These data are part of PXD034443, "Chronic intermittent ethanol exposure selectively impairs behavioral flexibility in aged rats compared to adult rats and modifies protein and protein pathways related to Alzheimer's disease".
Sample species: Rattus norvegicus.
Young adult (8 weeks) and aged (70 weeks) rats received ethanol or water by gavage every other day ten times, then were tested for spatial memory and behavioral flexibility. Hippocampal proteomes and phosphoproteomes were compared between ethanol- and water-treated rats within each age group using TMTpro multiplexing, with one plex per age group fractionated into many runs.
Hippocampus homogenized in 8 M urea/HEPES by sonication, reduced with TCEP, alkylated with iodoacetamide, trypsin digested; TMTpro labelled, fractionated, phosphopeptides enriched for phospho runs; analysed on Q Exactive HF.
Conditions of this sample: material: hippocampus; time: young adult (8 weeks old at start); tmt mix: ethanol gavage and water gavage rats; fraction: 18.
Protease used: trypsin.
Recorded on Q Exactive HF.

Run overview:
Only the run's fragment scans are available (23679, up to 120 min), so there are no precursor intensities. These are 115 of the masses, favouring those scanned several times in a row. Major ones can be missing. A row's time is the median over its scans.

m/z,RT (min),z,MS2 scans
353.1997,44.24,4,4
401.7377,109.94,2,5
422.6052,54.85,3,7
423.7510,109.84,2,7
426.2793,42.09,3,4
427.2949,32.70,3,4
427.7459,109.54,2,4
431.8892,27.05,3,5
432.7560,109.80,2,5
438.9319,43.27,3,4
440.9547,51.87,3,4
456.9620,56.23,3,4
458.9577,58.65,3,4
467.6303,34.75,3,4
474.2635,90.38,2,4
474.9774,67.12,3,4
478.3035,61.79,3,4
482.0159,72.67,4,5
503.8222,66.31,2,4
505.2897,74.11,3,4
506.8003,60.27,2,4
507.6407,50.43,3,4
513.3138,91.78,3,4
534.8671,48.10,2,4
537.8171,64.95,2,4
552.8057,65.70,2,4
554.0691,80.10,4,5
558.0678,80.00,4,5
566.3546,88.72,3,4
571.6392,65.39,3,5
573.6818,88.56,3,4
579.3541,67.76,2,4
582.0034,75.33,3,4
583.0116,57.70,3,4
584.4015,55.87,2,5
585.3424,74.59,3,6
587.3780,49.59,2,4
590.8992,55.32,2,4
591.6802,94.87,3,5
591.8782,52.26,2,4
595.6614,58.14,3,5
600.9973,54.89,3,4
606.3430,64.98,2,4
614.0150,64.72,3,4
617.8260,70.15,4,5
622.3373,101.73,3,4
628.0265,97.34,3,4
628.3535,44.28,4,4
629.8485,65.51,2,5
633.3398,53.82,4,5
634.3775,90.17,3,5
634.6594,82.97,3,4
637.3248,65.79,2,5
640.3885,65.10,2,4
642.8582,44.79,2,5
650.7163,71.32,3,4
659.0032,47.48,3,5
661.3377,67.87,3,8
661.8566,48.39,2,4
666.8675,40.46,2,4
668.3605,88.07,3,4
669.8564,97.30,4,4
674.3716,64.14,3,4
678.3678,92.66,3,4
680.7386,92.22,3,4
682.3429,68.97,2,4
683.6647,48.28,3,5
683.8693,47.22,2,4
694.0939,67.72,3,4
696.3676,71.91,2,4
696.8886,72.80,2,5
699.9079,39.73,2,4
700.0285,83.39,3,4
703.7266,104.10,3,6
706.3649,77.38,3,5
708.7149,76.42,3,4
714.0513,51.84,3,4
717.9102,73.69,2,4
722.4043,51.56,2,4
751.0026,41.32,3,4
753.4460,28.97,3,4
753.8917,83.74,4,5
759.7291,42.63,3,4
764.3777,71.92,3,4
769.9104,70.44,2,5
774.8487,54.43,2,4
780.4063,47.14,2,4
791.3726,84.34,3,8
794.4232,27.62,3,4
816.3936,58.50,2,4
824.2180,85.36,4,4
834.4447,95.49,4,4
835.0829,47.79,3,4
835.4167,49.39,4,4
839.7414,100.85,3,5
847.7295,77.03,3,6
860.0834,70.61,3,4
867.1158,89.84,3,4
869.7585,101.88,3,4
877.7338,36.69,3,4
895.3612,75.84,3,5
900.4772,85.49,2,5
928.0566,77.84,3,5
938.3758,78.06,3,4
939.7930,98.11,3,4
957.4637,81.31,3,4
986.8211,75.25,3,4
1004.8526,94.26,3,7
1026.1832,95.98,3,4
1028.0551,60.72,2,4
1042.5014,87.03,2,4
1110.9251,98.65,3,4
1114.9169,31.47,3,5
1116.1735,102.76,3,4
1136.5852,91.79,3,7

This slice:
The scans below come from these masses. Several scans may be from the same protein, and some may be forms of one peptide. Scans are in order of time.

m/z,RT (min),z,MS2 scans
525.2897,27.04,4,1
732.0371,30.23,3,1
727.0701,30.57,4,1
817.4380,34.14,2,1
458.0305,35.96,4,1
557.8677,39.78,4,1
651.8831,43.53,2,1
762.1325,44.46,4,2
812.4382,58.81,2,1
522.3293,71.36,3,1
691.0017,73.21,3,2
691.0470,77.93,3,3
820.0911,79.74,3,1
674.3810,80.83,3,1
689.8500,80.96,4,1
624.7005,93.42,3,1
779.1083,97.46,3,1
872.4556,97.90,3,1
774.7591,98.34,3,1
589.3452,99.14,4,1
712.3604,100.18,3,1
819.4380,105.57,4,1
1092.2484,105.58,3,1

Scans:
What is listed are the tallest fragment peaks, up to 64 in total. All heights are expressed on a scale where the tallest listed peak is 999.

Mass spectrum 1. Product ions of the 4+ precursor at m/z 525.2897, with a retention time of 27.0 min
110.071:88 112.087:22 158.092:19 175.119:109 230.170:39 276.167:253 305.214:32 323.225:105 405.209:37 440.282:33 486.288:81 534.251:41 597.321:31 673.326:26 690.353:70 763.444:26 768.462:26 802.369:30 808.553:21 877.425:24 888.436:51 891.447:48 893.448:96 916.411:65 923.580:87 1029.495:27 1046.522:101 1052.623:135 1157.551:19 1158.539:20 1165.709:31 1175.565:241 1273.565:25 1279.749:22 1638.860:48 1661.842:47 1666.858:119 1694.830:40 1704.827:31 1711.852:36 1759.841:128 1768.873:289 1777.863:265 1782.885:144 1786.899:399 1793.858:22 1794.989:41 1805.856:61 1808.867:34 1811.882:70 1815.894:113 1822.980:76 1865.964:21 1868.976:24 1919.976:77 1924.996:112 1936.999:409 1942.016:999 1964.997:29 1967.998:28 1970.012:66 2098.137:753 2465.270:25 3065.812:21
Match: (+304.21)-AK(+304.21)DELNEREETR 99%
Protein: Retinaldehyde-binding protein 1 (Rlbp1, A6JC48)
Ions assigned:
112.09	imm R-17
158.09	y1-17
175.12	y1
276.17	y2
305.21	whole tag
405.21	y3
534.25	y4
673.33	y5-17
690.35	y5
802.37	y6-17
808.55	b2
916.41	y7-17
923.58	b3
1029.50	y8-17
1046.52	y8
1052.62	b4
1157.55	y9-18
1158.54	y9-17
1165.71	b5
1175.57	y9
1273.57	y10-17
1279.75	b6
1794.99	a10
1822.98	b10
2098.14	p

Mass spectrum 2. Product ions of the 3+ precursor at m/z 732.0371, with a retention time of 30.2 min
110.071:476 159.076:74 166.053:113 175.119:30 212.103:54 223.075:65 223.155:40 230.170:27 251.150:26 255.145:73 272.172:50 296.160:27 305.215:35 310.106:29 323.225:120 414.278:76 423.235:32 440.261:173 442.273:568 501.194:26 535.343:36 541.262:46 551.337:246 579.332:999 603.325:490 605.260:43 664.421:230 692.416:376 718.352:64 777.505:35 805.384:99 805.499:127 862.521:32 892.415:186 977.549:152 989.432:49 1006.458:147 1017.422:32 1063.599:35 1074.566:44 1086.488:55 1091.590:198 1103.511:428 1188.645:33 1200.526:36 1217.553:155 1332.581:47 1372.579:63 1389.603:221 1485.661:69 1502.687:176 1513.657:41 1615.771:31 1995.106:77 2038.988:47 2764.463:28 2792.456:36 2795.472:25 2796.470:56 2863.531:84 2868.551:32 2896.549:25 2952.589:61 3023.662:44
Match: (+304.21)-HHIIGDNPNSSDYPAPR 99%
Protein: Neurobeachin (Nbea, A0A8I6AP41)
Ions assigned:
110.07	imm H
175.12	y1
212.10	internal NP
223.16	internal HI-28
251.15	internal HI
255.15	y2-17
272.17	y2
305.22	whole tag
414.28	a1
423.24	y4-17
440.26	y4
442.27	b1
501.19	internal PNSSD
551.34	a2
579.33	b2
603.33	y5
664.42	a3
692.42	b3
718.35	y6
777.51	a4
805.38	y7
805.50	b4
862.52	b5
892.42	y8
977.55	b6
989.43	y9-17
1006.46	y9
1063.60	a7
1074.57	b7-17
1086.49	y10-17
1091.59	b7
1103.51	y10
1188.65	b8
1200.53	y11-17
1217.55	y11
1332.58	y12
1372.58	y13-17
1389.60	y13
1485.66	y14-17
1502.69	y14
1615.77	y15

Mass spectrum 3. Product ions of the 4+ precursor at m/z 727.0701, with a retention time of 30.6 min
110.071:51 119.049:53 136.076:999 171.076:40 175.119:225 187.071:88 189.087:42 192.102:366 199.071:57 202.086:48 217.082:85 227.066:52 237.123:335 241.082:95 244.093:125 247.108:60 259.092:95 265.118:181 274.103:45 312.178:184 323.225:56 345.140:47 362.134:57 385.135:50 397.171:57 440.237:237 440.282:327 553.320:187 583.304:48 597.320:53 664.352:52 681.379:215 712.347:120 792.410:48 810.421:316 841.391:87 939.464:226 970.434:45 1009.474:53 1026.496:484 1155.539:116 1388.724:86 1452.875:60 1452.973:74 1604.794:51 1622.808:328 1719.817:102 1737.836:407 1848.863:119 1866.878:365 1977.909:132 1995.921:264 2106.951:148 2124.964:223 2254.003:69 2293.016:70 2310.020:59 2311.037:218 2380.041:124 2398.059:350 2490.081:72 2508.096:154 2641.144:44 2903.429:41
Match: (+304.21)-YTDQSGEEEEDYESEEQIQHR 90%
Protein: Ubiquinone biosynthesis protein COQ9, mitochondrial (Coq9, Q68FT1)
Ions assigned:
110.07	imm H
136.08	imm Y
175.12	y1
274.10	internal SGE
312.18	y2
345.14	internal TDQ
440.24	y3
440.28	a1
553.32	y4
664.35	y5-17
681.38	y5
792.41	y6-18
810.42	y6
939.46	y7
1009.47	y8-17
1026.50	y8
1155.54	y9

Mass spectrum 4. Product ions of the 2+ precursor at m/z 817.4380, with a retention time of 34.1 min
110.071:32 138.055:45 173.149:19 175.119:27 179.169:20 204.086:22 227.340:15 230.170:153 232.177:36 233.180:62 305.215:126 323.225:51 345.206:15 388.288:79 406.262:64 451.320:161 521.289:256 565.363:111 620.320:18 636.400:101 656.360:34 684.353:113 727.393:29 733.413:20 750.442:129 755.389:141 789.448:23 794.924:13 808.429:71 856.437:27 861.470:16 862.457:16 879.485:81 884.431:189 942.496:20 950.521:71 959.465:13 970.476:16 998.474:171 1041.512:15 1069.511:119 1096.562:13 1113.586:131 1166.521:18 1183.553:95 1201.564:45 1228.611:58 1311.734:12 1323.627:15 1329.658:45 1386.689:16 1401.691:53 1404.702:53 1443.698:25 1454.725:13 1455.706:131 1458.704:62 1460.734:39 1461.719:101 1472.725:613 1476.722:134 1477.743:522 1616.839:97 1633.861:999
Match: (+304.21)-TDYAENANK(+304.21) 99%
Protein: Transmembrane protein with EGF-like and two follistatin-like domains 2 (Tmeff2, A0A8I6GGQ4)
Ions assigned:
305.22	whole tag
406.26	b1
451.32	y1
521.29	b2
565.36	y2
636.40	y3
656.36	a3
684.35	b3
727.39	a4
733.41	y4-17
750.44	y4
755.39	b4
808.43	p-18^2
856.44	a5
861.47	y5-18
862.46	y5-17
879.49	y5
884.43	b5
950.52	y6
970.48	a6
998.47	b6
1041.51	a7
1069.51	b7
1096.56	y7-17
1113.59	y7
1166.52	b8-17
1183.55	b8
1228.61	y8
1633.86	p

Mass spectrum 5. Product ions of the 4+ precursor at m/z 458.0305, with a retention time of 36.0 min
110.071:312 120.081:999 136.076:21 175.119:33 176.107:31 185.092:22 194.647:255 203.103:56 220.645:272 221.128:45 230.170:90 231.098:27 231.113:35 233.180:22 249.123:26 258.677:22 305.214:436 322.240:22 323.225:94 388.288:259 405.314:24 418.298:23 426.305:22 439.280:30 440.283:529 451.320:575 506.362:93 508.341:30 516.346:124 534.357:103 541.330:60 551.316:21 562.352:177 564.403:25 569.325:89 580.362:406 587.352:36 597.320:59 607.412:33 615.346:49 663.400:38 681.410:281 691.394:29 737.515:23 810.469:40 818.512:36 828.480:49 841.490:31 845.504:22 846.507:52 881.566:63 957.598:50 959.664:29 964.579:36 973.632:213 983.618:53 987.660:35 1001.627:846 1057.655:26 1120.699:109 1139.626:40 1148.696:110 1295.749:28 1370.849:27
Match: (+304.21)-K(+304.21)TYFTEK(+304.21) 99%
Protein: Neuronal calcium sensor 1 (Ncs1, P62168)
Ions assigned:
120.08	imm F
136.08	imm Y
203.10	internal TE-28
221.13	internal FT-28
231.10	internal TE
231.11	internal FT-18
249.12	internal FT
305.21	whole tag
451.32	y1
562.35	y2-18
580.36	y2
663.40	y3-18
681.41	y3
737.52	b1
810.47	y4-18
828.48	y4
973.63	a3
983.62	b3-18
1001.63	b3
1120.70	a4
1148.70	b4

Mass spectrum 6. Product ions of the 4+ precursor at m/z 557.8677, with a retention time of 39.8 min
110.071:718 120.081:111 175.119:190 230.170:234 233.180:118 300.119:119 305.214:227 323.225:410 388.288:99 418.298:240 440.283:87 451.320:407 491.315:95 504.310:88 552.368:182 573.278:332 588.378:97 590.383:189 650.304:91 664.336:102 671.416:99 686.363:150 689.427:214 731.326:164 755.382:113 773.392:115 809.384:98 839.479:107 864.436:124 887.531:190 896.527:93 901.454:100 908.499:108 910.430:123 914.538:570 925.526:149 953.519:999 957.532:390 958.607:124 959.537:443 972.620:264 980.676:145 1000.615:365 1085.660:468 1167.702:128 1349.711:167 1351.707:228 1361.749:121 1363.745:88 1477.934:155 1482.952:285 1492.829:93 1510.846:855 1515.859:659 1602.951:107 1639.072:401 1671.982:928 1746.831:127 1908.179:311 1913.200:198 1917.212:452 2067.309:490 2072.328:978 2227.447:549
Match: (+304.21)-SVVPEK(+304.21)PK(+304.21)K(+304.21) 90%
Protein: Gamma-aminobutyric acid receptor subunit alpha-1 (Gabra1, P62813)
Ions assigned:
305.21	whole tag
451.32	y1
491.32	b2
590.38	b3
980.68	y3
1639.07	y6

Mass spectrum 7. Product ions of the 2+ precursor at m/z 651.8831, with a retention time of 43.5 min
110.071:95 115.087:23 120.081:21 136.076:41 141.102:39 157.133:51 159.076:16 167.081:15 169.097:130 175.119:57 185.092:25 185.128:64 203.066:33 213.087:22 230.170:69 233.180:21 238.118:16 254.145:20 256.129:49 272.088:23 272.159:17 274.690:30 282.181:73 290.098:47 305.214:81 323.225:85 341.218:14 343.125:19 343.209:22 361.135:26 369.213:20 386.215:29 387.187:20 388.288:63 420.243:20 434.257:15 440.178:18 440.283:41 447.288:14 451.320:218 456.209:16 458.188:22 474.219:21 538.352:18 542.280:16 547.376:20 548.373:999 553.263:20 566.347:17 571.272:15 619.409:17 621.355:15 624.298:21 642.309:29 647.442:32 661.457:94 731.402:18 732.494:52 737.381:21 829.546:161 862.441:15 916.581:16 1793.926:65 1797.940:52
Match: LASDSPALPK(+304.21) 99%
Protein: 26S proteasome non-ATPase regulatory subunit 9 (Psmd9, Q9WTV5)
Ions assigned:
141.10	internal PA-28
157.13	a2
159.08	internal AS
167.08	internal SP-18
169.10	internal PA
185.09	internal SP
185.13	b2
203.07	internal SD
238.12	internal SPA-18
256.13	internal SPA
272.09	internal SDS-18
272.16	b3
282.18	internal PAL
290.10	internal SDS
305.21	whole tag
361.14	internal ASDS
369.21	internal SPAL
387.19	b4
451.32	y1
456.21	b5-18
474.22	b5
548.37	y2
553.26	b6-18
571.27	b6
624.30	b7-18
642.31	b7
661.46	y3
732.49	y4
737.38	b8-18
829.55	y5
916.58	y6

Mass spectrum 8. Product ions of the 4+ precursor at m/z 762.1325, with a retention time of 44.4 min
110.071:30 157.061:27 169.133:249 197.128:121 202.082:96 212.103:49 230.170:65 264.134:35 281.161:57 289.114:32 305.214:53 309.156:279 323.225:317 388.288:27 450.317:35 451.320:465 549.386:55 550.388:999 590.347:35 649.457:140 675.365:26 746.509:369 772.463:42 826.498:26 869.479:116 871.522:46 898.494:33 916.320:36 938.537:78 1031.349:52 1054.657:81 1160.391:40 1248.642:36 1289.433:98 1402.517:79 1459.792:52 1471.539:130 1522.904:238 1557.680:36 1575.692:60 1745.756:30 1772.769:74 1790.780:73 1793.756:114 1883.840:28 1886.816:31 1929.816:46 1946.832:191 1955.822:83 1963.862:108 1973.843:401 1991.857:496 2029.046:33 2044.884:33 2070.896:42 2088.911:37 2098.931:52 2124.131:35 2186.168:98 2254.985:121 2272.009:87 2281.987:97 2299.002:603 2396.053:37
Match: (+304.21)-SNSQC(+57.02)DSHDEEISPTPPNPVVK(+304.21) 90%
Protein: cAMP-dependent protein kinase type I-beta regulatory subunit (Prkar1b, P81377)
Ions assigned:
110.07	imm H
169.13	internal PV-28
197.13	internal PV
202.08	internal NS
212.10	internal PN
305.21	whole tag
309.16	internal PPN
451.32	y1
550.39	y2
649.46	y3
746.51	y4
1054.66	y7
1793.76	b13
1963.86	a15
1973.84	b15-18
1991.86	b15
2070.90	b16-18
2088.91	b16
2281.99	b18-18

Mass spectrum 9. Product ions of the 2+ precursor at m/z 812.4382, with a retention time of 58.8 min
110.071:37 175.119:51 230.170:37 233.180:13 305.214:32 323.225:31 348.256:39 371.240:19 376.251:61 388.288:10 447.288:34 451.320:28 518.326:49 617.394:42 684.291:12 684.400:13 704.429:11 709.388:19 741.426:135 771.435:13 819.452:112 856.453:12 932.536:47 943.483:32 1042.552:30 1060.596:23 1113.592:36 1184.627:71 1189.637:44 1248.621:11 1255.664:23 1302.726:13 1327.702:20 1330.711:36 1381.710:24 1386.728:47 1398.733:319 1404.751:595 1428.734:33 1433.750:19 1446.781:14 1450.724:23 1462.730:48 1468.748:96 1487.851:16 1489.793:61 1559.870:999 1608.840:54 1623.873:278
Match: (+304.21)-AAAVSDIQELM(+15.99)R 90%
Protein: 26S proteasome non-ATPase regulatory subunit 9 (Psmd9, Q9WTV5)
Ions assigned:
175.12	y1
305.21	whole tag
348.26	a1
371.24	y3-64
376.25	b1
447.29	b2
518.33	b3
617.39	b4
704.43	b5
741.43	y6-64
819.45	b6
856.45	y7-64
932.54	b7
943.48	y8-64
1042.55	y9-64
1060.60	b8
1113.59	y10-64
1184.63	y11-64
1189.64	b9
1248.62	y11
1302.73	b10
1623.87	p

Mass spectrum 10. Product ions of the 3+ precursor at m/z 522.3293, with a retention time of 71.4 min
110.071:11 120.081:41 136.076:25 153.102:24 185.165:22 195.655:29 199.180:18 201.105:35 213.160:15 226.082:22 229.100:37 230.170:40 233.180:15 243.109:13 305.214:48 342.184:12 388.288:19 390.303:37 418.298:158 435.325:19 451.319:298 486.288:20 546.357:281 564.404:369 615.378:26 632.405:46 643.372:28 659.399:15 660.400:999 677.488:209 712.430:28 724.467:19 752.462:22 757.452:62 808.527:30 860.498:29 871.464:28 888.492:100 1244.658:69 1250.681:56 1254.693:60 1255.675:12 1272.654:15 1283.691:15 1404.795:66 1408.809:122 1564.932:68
Match: (+304.21)-IQNPMILK(+304.21) 99%
Protein: Neurobeachin (Nbea, A0A8I6AP41)
Ions assigned:
201.11	internal PM-28
229.10	internal PM
243.11	internal QN
305.21	whole tag
342.18	internal PMI
390.30	a1
418.30	b1
451.32	y1
546.36	b2
564.40	y2
632.41	a3
643.37	b3-17
660.40	b3
677.49	y3
757.45	b4
808.53	y4
860.50	a5
871.46	b5-17
888.49	b5

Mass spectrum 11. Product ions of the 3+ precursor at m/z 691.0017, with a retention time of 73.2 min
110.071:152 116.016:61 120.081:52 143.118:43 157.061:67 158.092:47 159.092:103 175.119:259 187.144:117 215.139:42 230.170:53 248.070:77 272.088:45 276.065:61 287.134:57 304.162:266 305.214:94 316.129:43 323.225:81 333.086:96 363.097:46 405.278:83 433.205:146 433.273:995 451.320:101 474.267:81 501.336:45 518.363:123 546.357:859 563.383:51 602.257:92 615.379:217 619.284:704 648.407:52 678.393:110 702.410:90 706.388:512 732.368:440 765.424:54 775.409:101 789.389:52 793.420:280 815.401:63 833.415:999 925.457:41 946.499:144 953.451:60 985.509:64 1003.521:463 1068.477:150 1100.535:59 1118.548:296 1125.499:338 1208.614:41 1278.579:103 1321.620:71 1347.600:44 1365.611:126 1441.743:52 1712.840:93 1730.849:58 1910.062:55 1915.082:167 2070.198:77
Match: (+304.21)-QIC(+57.02)SC(+57.02)DGLTIWEER 99%
Protein: Copper chaperone for superoxide dismutase (Ccs, Q9JK72)
Ions assigned:
158.09	y1-17
159.09	imm W
175.12	y1
187.14	internal LT-28
215.14	internal LT
248.07	internal C(+57.02)S
276.07	internal C(+57.02)D
287.13	y2-17
304.16	y2
305.21	whole tag
316.13	internal WE
333.09	internal C(+57.02)DG
363.10	internal SC(+57.02)D
405.28	a1
433.21	y3
433.27	b1
518.36	a2
546.36	b2
602.26	y4-17
619.28	y4
678.39	a3
706.39	b3
732.37	y5
765.42	a4
775.41	b4-18
793.42	b4
815.40	y6-18
833.42	y6
925.46	a5
946.50	y7
953.45	b5
985.51	y8-18
1003.52	y8
1068.48	b6
1100.54	y9-18
1118.55	y9
1125.50	b7
1278.58	y10
1321.62	b9-18
1347.60	y11-18
1365.61	y11

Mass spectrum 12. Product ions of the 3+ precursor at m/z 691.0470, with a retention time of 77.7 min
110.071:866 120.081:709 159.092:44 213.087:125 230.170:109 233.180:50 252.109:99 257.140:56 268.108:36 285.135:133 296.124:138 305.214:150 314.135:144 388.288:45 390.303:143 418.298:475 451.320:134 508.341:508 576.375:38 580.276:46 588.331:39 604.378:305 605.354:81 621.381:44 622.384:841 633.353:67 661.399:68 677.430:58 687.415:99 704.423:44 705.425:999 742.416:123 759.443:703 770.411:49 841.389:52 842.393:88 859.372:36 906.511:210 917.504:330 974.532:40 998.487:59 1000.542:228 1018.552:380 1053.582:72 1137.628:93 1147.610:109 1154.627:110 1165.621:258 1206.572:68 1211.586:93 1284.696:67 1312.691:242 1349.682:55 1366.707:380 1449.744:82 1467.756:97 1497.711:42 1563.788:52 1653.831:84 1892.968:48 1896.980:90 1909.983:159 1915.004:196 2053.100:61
Match: (+304.21)-IWTPDTFFHNGK(+304.21) 99%
Protein: Gamma-aminobutyric acid receptor subunit alpha-1 (Gabra1, P62813) (or a close relative)
Ions assigned:
110.07	imm H
120.08	imm F
159.09	imm W
213.09	internal PD
252.11	internal HN
257.14	internal FH-28
285.14	internal FH
296.12	internal TPD-18
305.21	whole tag
314.14	internal TPD
390.30	a1
418.30	b1
451.32	y1
508.34	y2
604.38	b2
605.35	y3-17
622.38	y3
677.43	a3
687.42	b3-18
705.43	b3
742.42	y4-17
759.44	y4
906.51	y5
917.50	b5
1000.54	b6-18
1018.55	b6
1053.58	y6
1137.63	a7
1147.61	b7-18
1154.63	y7
1165.62	b7
1284.70	a8
1312.69	b8
1349.68	y9-17
1366.71	y9
1449.74	b9
1467.76	y10
1563.79	b10
1653.83	y11

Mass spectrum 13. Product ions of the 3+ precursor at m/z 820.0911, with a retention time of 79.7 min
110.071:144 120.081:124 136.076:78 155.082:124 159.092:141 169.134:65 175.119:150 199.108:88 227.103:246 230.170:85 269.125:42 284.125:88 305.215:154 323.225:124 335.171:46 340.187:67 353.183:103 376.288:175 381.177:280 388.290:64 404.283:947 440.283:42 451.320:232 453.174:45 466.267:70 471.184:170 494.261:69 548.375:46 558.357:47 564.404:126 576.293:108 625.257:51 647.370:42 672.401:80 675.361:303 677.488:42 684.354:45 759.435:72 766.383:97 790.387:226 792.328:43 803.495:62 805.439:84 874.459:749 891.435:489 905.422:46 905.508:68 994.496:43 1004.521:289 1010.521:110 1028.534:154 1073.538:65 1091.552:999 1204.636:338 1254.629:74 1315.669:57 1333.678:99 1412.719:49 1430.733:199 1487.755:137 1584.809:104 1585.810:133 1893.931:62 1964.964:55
Match: (+304.21)-VPGNSDPGPEISLTDVC(+57.02)QLR 99%
Protein: SZT2 subunit of KICSTOR complex (Szt2, D3ZUQ8)
Ions assigned:
155.08	internal PG
175.12	y1
199.11	internal PE-28
227.10	internal PE
269.13	internal PGN
284.13	internal GPE
305.22	whole tag
340.19	internal PEI
376.29	a1
381.18	internal PGPE
404.28	b1
471.18	internal PGNSD
494.26	internal PGPEI
558.36	b3
576.29	y4
672.40	b4
675.36	y5
759.44	b5
790.39	y6
874.46	b6
891.44	y7
1004.52	y8
1010.52	b8-18
1028.53	b8
1073.54	y9-18
1091.55	y9
1204.64	y10
1254.63	b10
1315.67	y11-18
1333.68	y11
1412.72	y12-18
1430.73	y12
1487.76	y13
1584.81	y14
1585.81	y14 iso1

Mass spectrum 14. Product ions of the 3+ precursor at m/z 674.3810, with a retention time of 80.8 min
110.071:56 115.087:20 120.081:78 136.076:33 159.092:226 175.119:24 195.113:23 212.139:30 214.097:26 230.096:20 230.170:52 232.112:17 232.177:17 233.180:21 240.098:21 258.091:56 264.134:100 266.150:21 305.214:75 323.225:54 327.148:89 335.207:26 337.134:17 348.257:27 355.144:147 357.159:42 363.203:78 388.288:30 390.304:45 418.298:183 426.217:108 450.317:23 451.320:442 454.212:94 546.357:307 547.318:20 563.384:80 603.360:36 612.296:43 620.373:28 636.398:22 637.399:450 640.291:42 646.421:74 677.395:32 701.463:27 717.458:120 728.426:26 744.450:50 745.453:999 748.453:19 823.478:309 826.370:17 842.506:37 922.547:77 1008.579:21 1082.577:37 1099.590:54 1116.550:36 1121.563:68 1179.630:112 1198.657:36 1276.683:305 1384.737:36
Match: (+304.21)-LQQAPPC(+57.02)VWWK(+304.21) 99%
Protein: Transmembrane protein 151A (Tmem151a, M0RAG0)
Ions assigned:
159.09	imm W
195.11	internal PP
230.10	internal PC(+57.02)-28
258.09	internal PC(+57.02)
266.15	internal APP
305.21	whole tag
355.14	internal PPC(+57.02)
357.16	internal PC(+57.02)V
390.30	a1
418.30	b1
451.32	y1
454.21	internal PPC(+57.02)V
546.36	b2
620.37	y2-17
637.40	y2
640.29	internal PPC(+57.02)VW
646.42	a3
717.46	a4
728.43	b4-17
745.45	b4
823.48	y3
826.37	internal PPC(+57.02)VWW
842.51	b5
922.55	y4
1082.58	y5
1099.59	b7
1179.63	y6
1198.66	b8
1276.68	y7
1384.74	b9

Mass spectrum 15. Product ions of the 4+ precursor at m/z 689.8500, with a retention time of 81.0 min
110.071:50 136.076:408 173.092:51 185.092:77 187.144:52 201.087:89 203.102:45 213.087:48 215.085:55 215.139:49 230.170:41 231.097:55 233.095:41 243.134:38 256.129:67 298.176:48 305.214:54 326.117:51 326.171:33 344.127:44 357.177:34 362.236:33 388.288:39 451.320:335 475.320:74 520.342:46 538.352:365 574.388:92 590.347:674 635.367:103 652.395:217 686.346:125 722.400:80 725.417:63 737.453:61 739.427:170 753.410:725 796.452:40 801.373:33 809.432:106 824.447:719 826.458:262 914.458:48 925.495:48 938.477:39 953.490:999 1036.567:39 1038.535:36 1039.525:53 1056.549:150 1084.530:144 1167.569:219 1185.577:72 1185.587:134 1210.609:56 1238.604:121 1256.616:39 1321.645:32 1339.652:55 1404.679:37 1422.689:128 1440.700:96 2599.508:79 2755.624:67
Match: (+304.21)-GLDYAEMTATTLETESSNSK(+304.21) 99%
Protein: Neurobeachin (Nbea, A0A8I6AP41)
Ions assigned:
136.08	imm Y
173.09	internal TA
185.09	internal TT-18
187.14	internal TL-28
201.09	internal AE
203.10	internal TT
213.09	internal ET-18
215.09	internal MT-18
215.14	internal TL
231.10	internal ET
233.10	internal MT
243.13	internal LE
305.21	whole tag
362.24	b1
451.32	y1
475.32	b2
520.34	y2-18
538.35	y2
590.35	b3
635.37	y3-17
652.40	y3
722.40	y4-17
725.42	a4
739.43	y4
753.41	b4
796.45	a5
809.43	y5-17
824.45	b5
826.46	y5
925.50	a6
938.48	y6-17
953.49	b6
1038.54	y7-18
1039.53	y7-17
1056.55	y7
1084.53	b7
1167.57	b8-18
1185.58	b8
1185.59	y8
1238.60	b9-18
1256.62	b9
1339.65	b10-18
1440.70	b11-18

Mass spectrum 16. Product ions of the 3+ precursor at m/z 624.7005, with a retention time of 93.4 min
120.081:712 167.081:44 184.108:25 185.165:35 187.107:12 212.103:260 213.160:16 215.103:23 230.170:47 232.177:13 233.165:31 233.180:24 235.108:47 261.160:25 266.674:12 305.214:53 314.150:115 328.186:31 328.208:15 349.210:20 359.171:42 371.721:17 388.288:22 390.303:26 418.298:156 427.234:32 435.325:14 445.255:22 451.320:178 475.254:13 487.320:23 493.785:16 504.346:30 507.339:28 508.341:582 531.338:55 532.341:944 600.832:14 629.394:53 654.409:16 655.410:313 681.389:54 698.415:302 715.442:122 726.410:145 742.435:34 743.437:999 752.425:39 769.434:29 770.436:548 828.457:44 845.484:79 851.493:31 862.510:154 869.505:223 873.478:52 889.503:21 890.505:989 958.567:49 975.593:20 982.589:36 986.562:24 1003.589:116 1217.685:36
Match: (+304.21)-LNPNFLVDFGK(+304.21) 99%
Protein: Methanethiol oxidase (Selenbp1, Q8VIF7)
Ions assigned:
120.08	imm F
184.11	internal NP-28
185.17	internal LV-28
187.11	internal VD-28
212.10	internal NP
213.16	internal LV
215.10	internal VD
233.17	internal FL-28
261.16	internal FL
305.21	whole tag
328.19	internal LVD
328.21	y3^2
359.17	internal PNF
390.30	a1
418.30	b1
451.32	y1
475.25	internal FLVD
504.35	a2
508.34	y2
532.34	b2
629.39	b3
655.41	y3
715.44	a4
726.41	b4-17
743.44	b4
752.43	y4-18
770.44	y4
851.49	y5-18
862.51	a5
869.51	y5
873.48	b5-17
890.51	b5
975.59	a6
982.59	y6
986.56	b6-17
1003.59	b6
1217.69	b8

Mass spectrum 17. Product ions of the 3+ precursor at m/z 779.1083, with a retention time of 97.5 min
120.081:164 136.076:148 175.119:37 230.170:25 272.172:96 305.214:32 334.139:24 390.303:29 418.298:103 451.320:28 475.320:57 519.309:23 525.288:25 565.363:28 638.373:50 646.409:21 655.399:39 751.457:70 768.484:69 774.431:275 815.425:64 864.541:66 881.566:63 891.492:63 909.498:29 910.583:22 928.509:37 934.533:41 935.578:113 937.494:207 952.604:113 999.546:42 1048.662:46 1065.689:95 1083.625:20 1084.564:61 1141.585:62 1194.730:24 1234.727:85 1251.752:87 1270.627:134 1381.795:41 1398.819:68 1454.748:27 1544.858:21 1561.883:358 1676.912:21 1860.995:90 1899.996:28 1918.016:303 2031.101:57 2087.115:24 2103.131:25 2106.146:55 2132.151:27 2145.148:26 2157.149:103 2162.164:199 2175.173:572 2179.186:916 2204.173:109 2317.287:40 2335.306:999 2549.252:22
Match: (+304.21)-LGPSDYFGEIALLLNRPR 99%
Protein: cAMP-dependent protein kinase type I-beta regulatory subunit (Prkar1b, P81377)
Ions assigned:
120.08	imm F
136.08	imm Y
175.12	y1
272.17	y2
305.21	whole tag
334.14	internal FGE
390.30	a1
418.30	b1
475.32	b2
525.29	y4-17
638.37	y5-17
655.40	y5
751.46	y6-17
768.48	y6
774.43	b5
864.54	y7-17
881.57	y7
909.50	a6
935.58	y8-17
937.49	b6
952.60	y8
1048.66	y9-17
1065.69	y9
1084.56	b7
1141.59	b8
1194.73	y10
1234.73	y11-17
1251.75	y11
1270.63	b9
1381.80	y12-17
1398.82	y12
1454.75	b11
1544.86	y13-17
1561.88	y13
1676.91	y14
1861.00	y16
1900.00	y17-18
1918.02	y17
2335.31	p

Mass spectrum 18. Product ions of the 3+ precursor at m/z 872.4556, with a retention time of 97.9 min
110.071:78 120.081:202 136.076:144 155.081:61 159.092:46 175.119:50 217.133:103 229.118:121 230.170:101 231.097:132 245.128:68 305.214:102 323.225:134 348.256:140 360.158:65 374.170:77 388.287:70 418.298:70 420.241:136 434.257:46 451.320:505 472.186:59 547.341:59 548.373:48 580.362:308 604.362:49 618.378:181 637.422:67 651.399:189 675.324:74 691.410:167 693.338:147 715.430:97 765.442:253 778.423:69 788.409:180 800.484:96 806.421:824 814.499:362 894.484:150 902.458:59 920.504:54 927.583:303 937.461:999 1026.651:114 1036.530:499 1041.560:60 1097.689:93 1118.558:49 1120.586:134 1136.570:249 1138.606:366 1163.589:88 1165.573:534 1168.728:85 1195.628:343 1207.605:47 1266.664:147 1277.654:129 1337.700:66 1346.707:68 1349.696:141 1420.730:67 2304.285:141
Match: (+304.21)-N(+0.98)GESIMVELAAGPFENAEK(+304.21) 99%
Protein: Signal peptide peptidase-like 2A (Sppl2a, A0A0G2JYA3)
Ions assigned:
120.08	imm F
155.08	internal GP
217.13	internal PF-28
229.12	internal VE
245.13	internal PF
305.21	whole tag
360.16	internal MVE
374.17	internal PFE
420.24	b1
451.32	y1
580.36	y2
651.40	y3
675.32	b4-18
693.34	b4
765.44	y4
778.42	a5
788.41	b5-18
806.42	b5
894.48	y5
937.46	b6
1036.53	b7
1041.56	y6
1120.59	y7-18
1138.61	y7
1165.57	b8
1195.63	y8
1266.66	y9
1337.70	y10
1349.70	b10
1420.73	b11

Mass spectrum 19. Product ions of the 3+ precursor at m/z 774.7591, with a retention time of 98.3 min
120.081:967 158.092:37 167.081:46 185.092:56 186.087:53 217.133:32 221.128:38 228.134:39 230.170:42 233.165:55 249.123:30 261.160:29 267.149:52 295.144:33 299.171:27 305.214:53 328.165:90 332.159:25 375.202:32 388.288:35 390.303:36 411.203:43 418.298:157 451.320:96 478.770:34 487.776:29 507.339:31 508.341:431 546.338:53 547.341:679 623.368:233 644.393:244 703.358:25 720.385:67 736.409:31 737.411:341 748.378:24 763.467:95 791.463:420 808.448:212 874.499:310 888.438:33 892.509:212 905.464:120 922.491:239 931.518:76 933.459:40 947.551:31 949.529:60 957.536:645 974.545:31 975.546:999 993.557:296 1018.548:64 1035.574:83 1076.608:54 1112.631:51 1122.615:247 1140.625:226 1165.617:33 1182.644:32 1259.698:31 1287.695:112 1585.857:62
Match: (+304.21)-IEPFTTFFLNANDGK(+304.21) 99%
Protein: Neurobeachin (Nbea, A0A8I6AP41)
Ions assigned:
120.08	imm F
158.09	internal NA-28
186.09	internal NA
221.13	internal FT-28
228.13	internal LN
233.17	internal FL-28
249.12	internal FT
261.16	internal FL
267.15	internal FF-28
295.14	internal FF
299.17	internal LNA
305.21	whole tag
375.20	internal FLN
390.30	a1
418.30	b1
451.32	y1
508.34	y2
547.34	b2
623.37	y3
644.39	b3
720.39	y4-17
737.41	y4
763.47	a4
791.46	b4
808.45	y5
874.50	b5-18
892.51	b5
905.46	y6-17
922.49	y6
975.55	b6-18
993.56	b6
1018.55	y7-17
1035.57	y7
1112.63	a7
1122.62	b7-18
1140.63	b7
1165.62	y8-17
1182.64	y8
1259.70	a8
1287.70	b8
1585.86	b11

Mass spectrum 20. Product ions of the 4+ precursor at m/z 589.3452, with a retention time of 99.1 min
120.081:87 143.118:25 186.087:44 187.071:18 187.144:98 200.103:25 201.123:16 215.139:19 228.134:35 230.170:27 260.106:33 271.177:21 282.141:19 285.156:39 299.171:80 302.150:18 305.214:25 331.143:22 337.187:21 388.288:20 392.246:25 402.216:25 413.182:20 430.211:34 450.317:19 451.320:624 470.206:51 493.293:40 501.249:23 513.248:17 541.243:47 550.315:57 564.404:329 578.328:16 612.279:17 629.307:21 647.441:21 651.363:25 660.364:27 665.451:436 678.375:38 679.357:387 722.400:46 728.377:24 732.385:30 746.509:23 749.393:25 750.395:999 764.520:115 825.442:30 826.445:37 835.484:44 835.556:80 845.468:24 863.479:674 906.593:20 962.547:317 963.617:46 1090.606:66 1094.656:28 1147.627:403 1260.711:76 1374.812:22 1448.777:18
Match: (+304.21)-STGEALVQGLMGAAVTLK(+304.21) 99%
Protein: Ubiquinone biosynthesis protein COQ9, mitochondrial (Coq9, Q68FT1)
Ions assigned:
186.09	internal QG
187.07	internal GE
187.14	internal TL-28
200.10	internal GAA
201.12	internal VT
215.14	internal TL
228.13	internal VQ
260.11	internal MGA
285.16	internal VQG
299.17	internal QGL
305.21	whole tag
331.14	internal MGAA
392.25	b1
430.21	internal QGLM
451.32	y1
493.29	b2
550.32	b3
564.40	y2
647.44	y3-18
651.36	a4
665.45	y3
679.36	b4
722.40	a5
732.39	b5-18
746.51	y4-18
750.40	b5
764.52	y4
835.48	a6
835.56	y5
845.47	b6-18
863.48	b6
906.59	y6
962.55	b7
963.62	y7
1090.61	b8
1094.66	y8
1147.63	b9
1260.71	b10
1374.81	y11-18
1448.78	b12

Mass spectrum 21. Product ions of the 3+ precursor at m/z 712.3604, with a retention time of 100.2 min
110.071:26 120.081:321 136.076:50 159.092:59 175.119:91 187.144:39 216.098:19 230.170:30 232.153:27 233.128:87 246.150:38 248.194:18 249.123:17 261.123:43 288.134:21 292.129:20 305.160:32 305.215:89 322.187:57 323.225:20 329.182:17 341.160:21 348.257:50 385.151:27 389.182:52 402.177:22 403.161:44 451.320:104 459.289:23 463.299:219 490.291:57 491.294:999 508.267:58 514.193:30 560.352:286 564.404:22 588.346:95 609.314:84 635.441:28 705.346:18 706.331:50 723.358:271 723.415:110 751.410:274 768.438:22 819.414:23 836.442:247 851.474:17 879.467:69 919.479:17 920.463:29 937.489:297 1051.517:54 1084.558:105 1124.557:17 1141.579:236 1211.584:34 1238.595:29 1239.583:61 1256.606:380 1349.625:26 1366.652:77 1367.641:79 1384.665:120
Match: (+304.21)-WPYQN(+0.98)GFTLNTWFR 99%
Protein: Neurobeachin (Nbea, A0A8I6AP41)
Ions assigned:
120.08	imm F
136.08	imm Y
159.09	imm W
175.12	y1
216.10	internal NT
233.13	internal PY-28
249.12	internal FT
261.12	internal PY
288.13	internal TW
292.13	internal YQ
305.16	y4^2
305.22	whole tag
322.19	y2
329.18	internal TLN
389.18	internal PYQ
402.18	internal NTW
463.30	a1
491.29	b1
508.27	y3
560.35	a2
588.35	b2
609.31	y4
705.35	y5-18
706.33	y5-17
723.36	y5
723.42	a3
751.41	b3
819.41	y6-17
836.44	y6
851.47	a4
879.47	b4
919.48	y7-18
920.46	y7-17
937.49	y7
1051.52	b6
1084.56	y8
1124.56	y9-17
1141.58	y9
1238.60	y10-18
1239.58	y10-17
1256.61	y10
1366.65	y11-18
1367.64	y11-17
1384.67	y11

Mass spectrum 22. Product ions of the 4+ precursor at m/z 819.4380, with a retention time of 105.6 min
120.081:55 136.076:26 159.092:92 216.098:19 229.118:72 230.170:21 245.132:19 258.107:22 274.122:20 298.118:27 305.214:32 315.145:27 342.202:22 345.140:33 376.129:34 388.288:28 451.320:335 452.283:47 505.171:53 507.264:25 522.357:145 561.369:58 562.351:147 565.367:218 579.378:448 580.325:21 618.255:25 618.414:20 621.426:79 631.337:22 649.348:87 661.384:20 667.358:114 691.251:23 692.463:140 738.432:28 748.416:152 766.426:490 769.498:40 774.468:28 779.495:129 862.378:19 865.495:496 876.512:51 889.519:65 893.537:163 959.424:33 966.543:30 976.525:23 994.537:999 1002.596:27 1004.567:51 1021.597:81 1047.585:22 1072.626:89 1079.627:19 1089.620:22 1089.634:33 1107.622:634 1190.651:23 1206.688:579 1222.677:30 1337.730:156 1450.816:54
Match: (+304.21)-SSTSVVELVMLLC(+57.02)SQEWQNSIQK(+304.21) 99%
Protein: Neurobeachin (Nbea, A0A8I6AP41)
Ions assigned:
159.09	imm W
216.10	internal SQ
229.12	internal VE
245.13	internal ML
258.11	internal QE
274.12	internal LC(+57.02)
305.21	whole tag
315.15	internal WQ
342.20	internal VEL
345.14	internal SQE
376.13	internal C(+57.02)SQ
451.32	y1
505.17	internal C(+57.02)SQE
561.37	y2-18
562.35	y2-17
579.38	y2
580.33	b3
649.35	b4-18
667.36	b4
692.46	y3
738.43	a5
748.42	b5-18
766.43	b5
779.50	y4
865.50	b6
876.51	y5-17
893.54	y5
966.54	a7
976.53	b7-18
994.54	b7
1004.57	y6-17
1021.60	y6
1079.63	a8
1089.62	b8-18
1107.62	b8
1190.65	y7-17
1206.69	b9
1337.73	b10
1450.82	b11

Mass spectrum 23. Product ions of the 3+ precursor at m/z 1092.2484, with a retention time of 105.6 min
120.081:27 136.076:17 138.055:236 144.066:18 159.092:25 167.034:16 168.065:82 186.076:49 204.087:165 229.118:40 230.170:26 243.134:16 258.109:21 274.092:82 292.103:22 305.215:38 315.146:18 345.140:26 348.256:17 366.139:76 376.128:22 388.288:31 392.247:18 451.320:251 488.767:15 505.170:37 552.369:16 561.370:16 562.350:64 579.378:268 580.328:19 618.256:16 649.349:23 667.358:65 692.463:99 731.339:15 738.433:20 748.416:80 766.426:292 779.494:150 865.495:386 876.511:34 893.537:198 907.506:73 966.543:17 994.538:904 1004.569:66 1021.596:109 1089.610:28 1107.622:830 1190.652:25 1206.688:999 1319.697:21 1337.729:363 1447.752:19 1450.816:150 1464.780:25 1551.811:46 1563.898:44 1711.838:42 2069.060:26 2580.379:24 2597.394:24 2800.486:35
The same neutral mass as scan 22, at another charge and at about the same time. The peaks in common include that scan's b10, b11, y1, y2, y3, y4, y5 and y6.
Match: (+304.21)-SSTSVVELVMLLC(+57.02)SQEWQNSIQK(+304.21) 99%
Protein: Neurobeachin (Nbea, A0A8I6AP41)
Ions assigned:
159.09	imm W
229.12	internal VE
243.13	internal EL
258.11	internal QE
305.22	whole tag
315.15	internal WQ
345.14	internal SQE
376.13	internal C(+57.02)SQ
392.25	b1
451.32	y1
505.17	internal C(+57.02)SQE
561.37	y2-18
562.35	y2-17
579.38	y2
580.33	b3
649.35	b4-18
667.36	b4
692.46	y3
738.43	a5
748.42	b5-18
766.43	b5
779.49	y4
865.50	b6
876.51	y5-17
893.54	y5
966.54	a7
994.54	b7
1004.57	y6-17
1021.60	y6
1089.61	b8-18
1107.62	b8
1190.65	y7-17
1206.69	b9
1337.73	b10
1447.75	y9-17
1450.82	b11
1464.78	y9
1551.81	y10
1563.90	b12
1711.84	y11
2069.06	y14

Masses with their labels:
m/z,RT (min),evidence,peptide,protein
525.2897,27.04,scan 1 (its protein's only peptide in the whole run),(+304.21)-AK(+304.21)DELNEREETR,Rlbp1 (rests on one peptide)
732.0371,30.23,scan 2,(+304.21)-HHIIGDNPNSSDYPAPR,Nbea
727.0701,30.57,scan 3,(+304.21)-YTDQSGEEEEDYESEEQIQHR,Coq9
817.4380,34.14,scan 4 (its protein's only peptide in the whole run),(+304.21)-TDYAENANK(+304.21),Tmeff2 (rests on one peptide)
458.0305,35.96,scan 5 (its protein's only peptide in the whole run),(+304.21)-K(+304.21)TYFTEK(+304.21),Ncs1 (rests on one peptide)
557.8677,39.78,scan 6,(+304.21)-SVVPEK(+304.21)PK(+304.21)K(+304.21),Gabra1
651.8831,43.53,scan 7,LASDSPALPK(+304.21),Psmd9
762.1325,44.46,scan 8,(+304.21)-SNSQC(+57.02)DSHDEEISPTPPNPVVK(+304.21),Prkar1b
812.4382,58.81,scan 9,(+304.21)-AAAVSDIQELM(+15.99)R,Psmd9
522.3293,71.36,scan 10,(+304.21)-IQNPMILK(+304.21),Nbea
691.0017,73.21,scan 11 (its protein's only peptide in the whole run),(+304.21)-QIC(+57.02)SC(+57.02)DGLTIWEER,Ccs (rests on one peptide)
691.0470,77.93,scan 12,(+304.21)-IWTPDTFFHNGK(+304.21),Gabra1 (or a close relative)
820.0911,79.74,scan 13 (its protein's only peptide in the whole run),(+304.21)-VPGNSDPGPEISLTDVC(+57.02)QLR,Szt2 (rests on one peptide)
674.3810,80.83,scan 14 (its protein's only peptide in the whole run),(+304.21)-LQQAPPC(+57.02)VWWK(+304.21),Tmem151a (rests on one peptide)
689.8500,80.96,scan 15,(+304.21)-GLDYAEMTATTLETESSNSK(+304.21),Nbea
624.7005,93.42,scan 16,(+304.21)-LNPNFLVDFGK(+304.21),Selenbp1
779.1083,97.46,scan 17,(+304.21)-LGPSDYFGEIALLLNRPR,Prkar1b
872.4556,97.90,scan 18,(+304.21)-N(+0.98)GESIMVELAAGPFENAEK(+304.21),Sppl2a
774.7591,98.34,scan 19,(+304.21)-IEPFTTFFLNANDGK(+304.21),Nbea
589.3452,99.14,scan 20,(+304.21)-STGEALVQGLMGAAVTLK(+304.21),Coq9
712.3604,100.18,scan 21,(+304.21)-WPYQN(+0.98)GFTLNTWFR,Nbea
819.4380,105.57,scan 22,(+304.21)-SSTSVVELVMLLC(+57.02)SQEWQNSIQK(+304.21),Nbea
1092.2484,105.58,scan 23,(+304.21)-SSTSVVELVMLLC(+57.02)SQEWQNSIQK(+304.21),Nbea

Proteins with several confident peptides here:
- Scans 2, 10, 15, 19, 21, 22 and 23: 6 peptides of Neurobeachin (Nbea, A0A8I6AP41). These scans cover residues 243-256, 831-838, 1223-1242, 1921-1943, 2381-2395 and 2767-2783 of its 2956 residues.
- Scans 3 and 20: 2 peptides of Ubiquinone biosynthesis protein COQ9, mitochondrial (Coq9, Q68FT1). These scans cover residues 76-96 and 286-303 of its 312 residues.
- Scans 6 and 12: 2 peptides of Gamma-aminobutyric acid receptor subunit alpha-1 (Gabra1, P62813). These scans cover residues 120-131 and 347-355 of its 455 residues. 1 of the peptides could also come from a close relative.
- Scans 7 and 9: 2 peptides of 26S proteasome non-ATPase regulatory subunit 9 (Psmd9, Q9WTV5). These scans cover residues 17-28 and 124-133 of its 222 residues.
- Scans 8 and 17: 2 peptides of cAMP-dependent protein kinase type I-beta regulatory subunit (Prkar1b, P81377). These scans cover residues 71-92 and 318-335 of its 381 residues.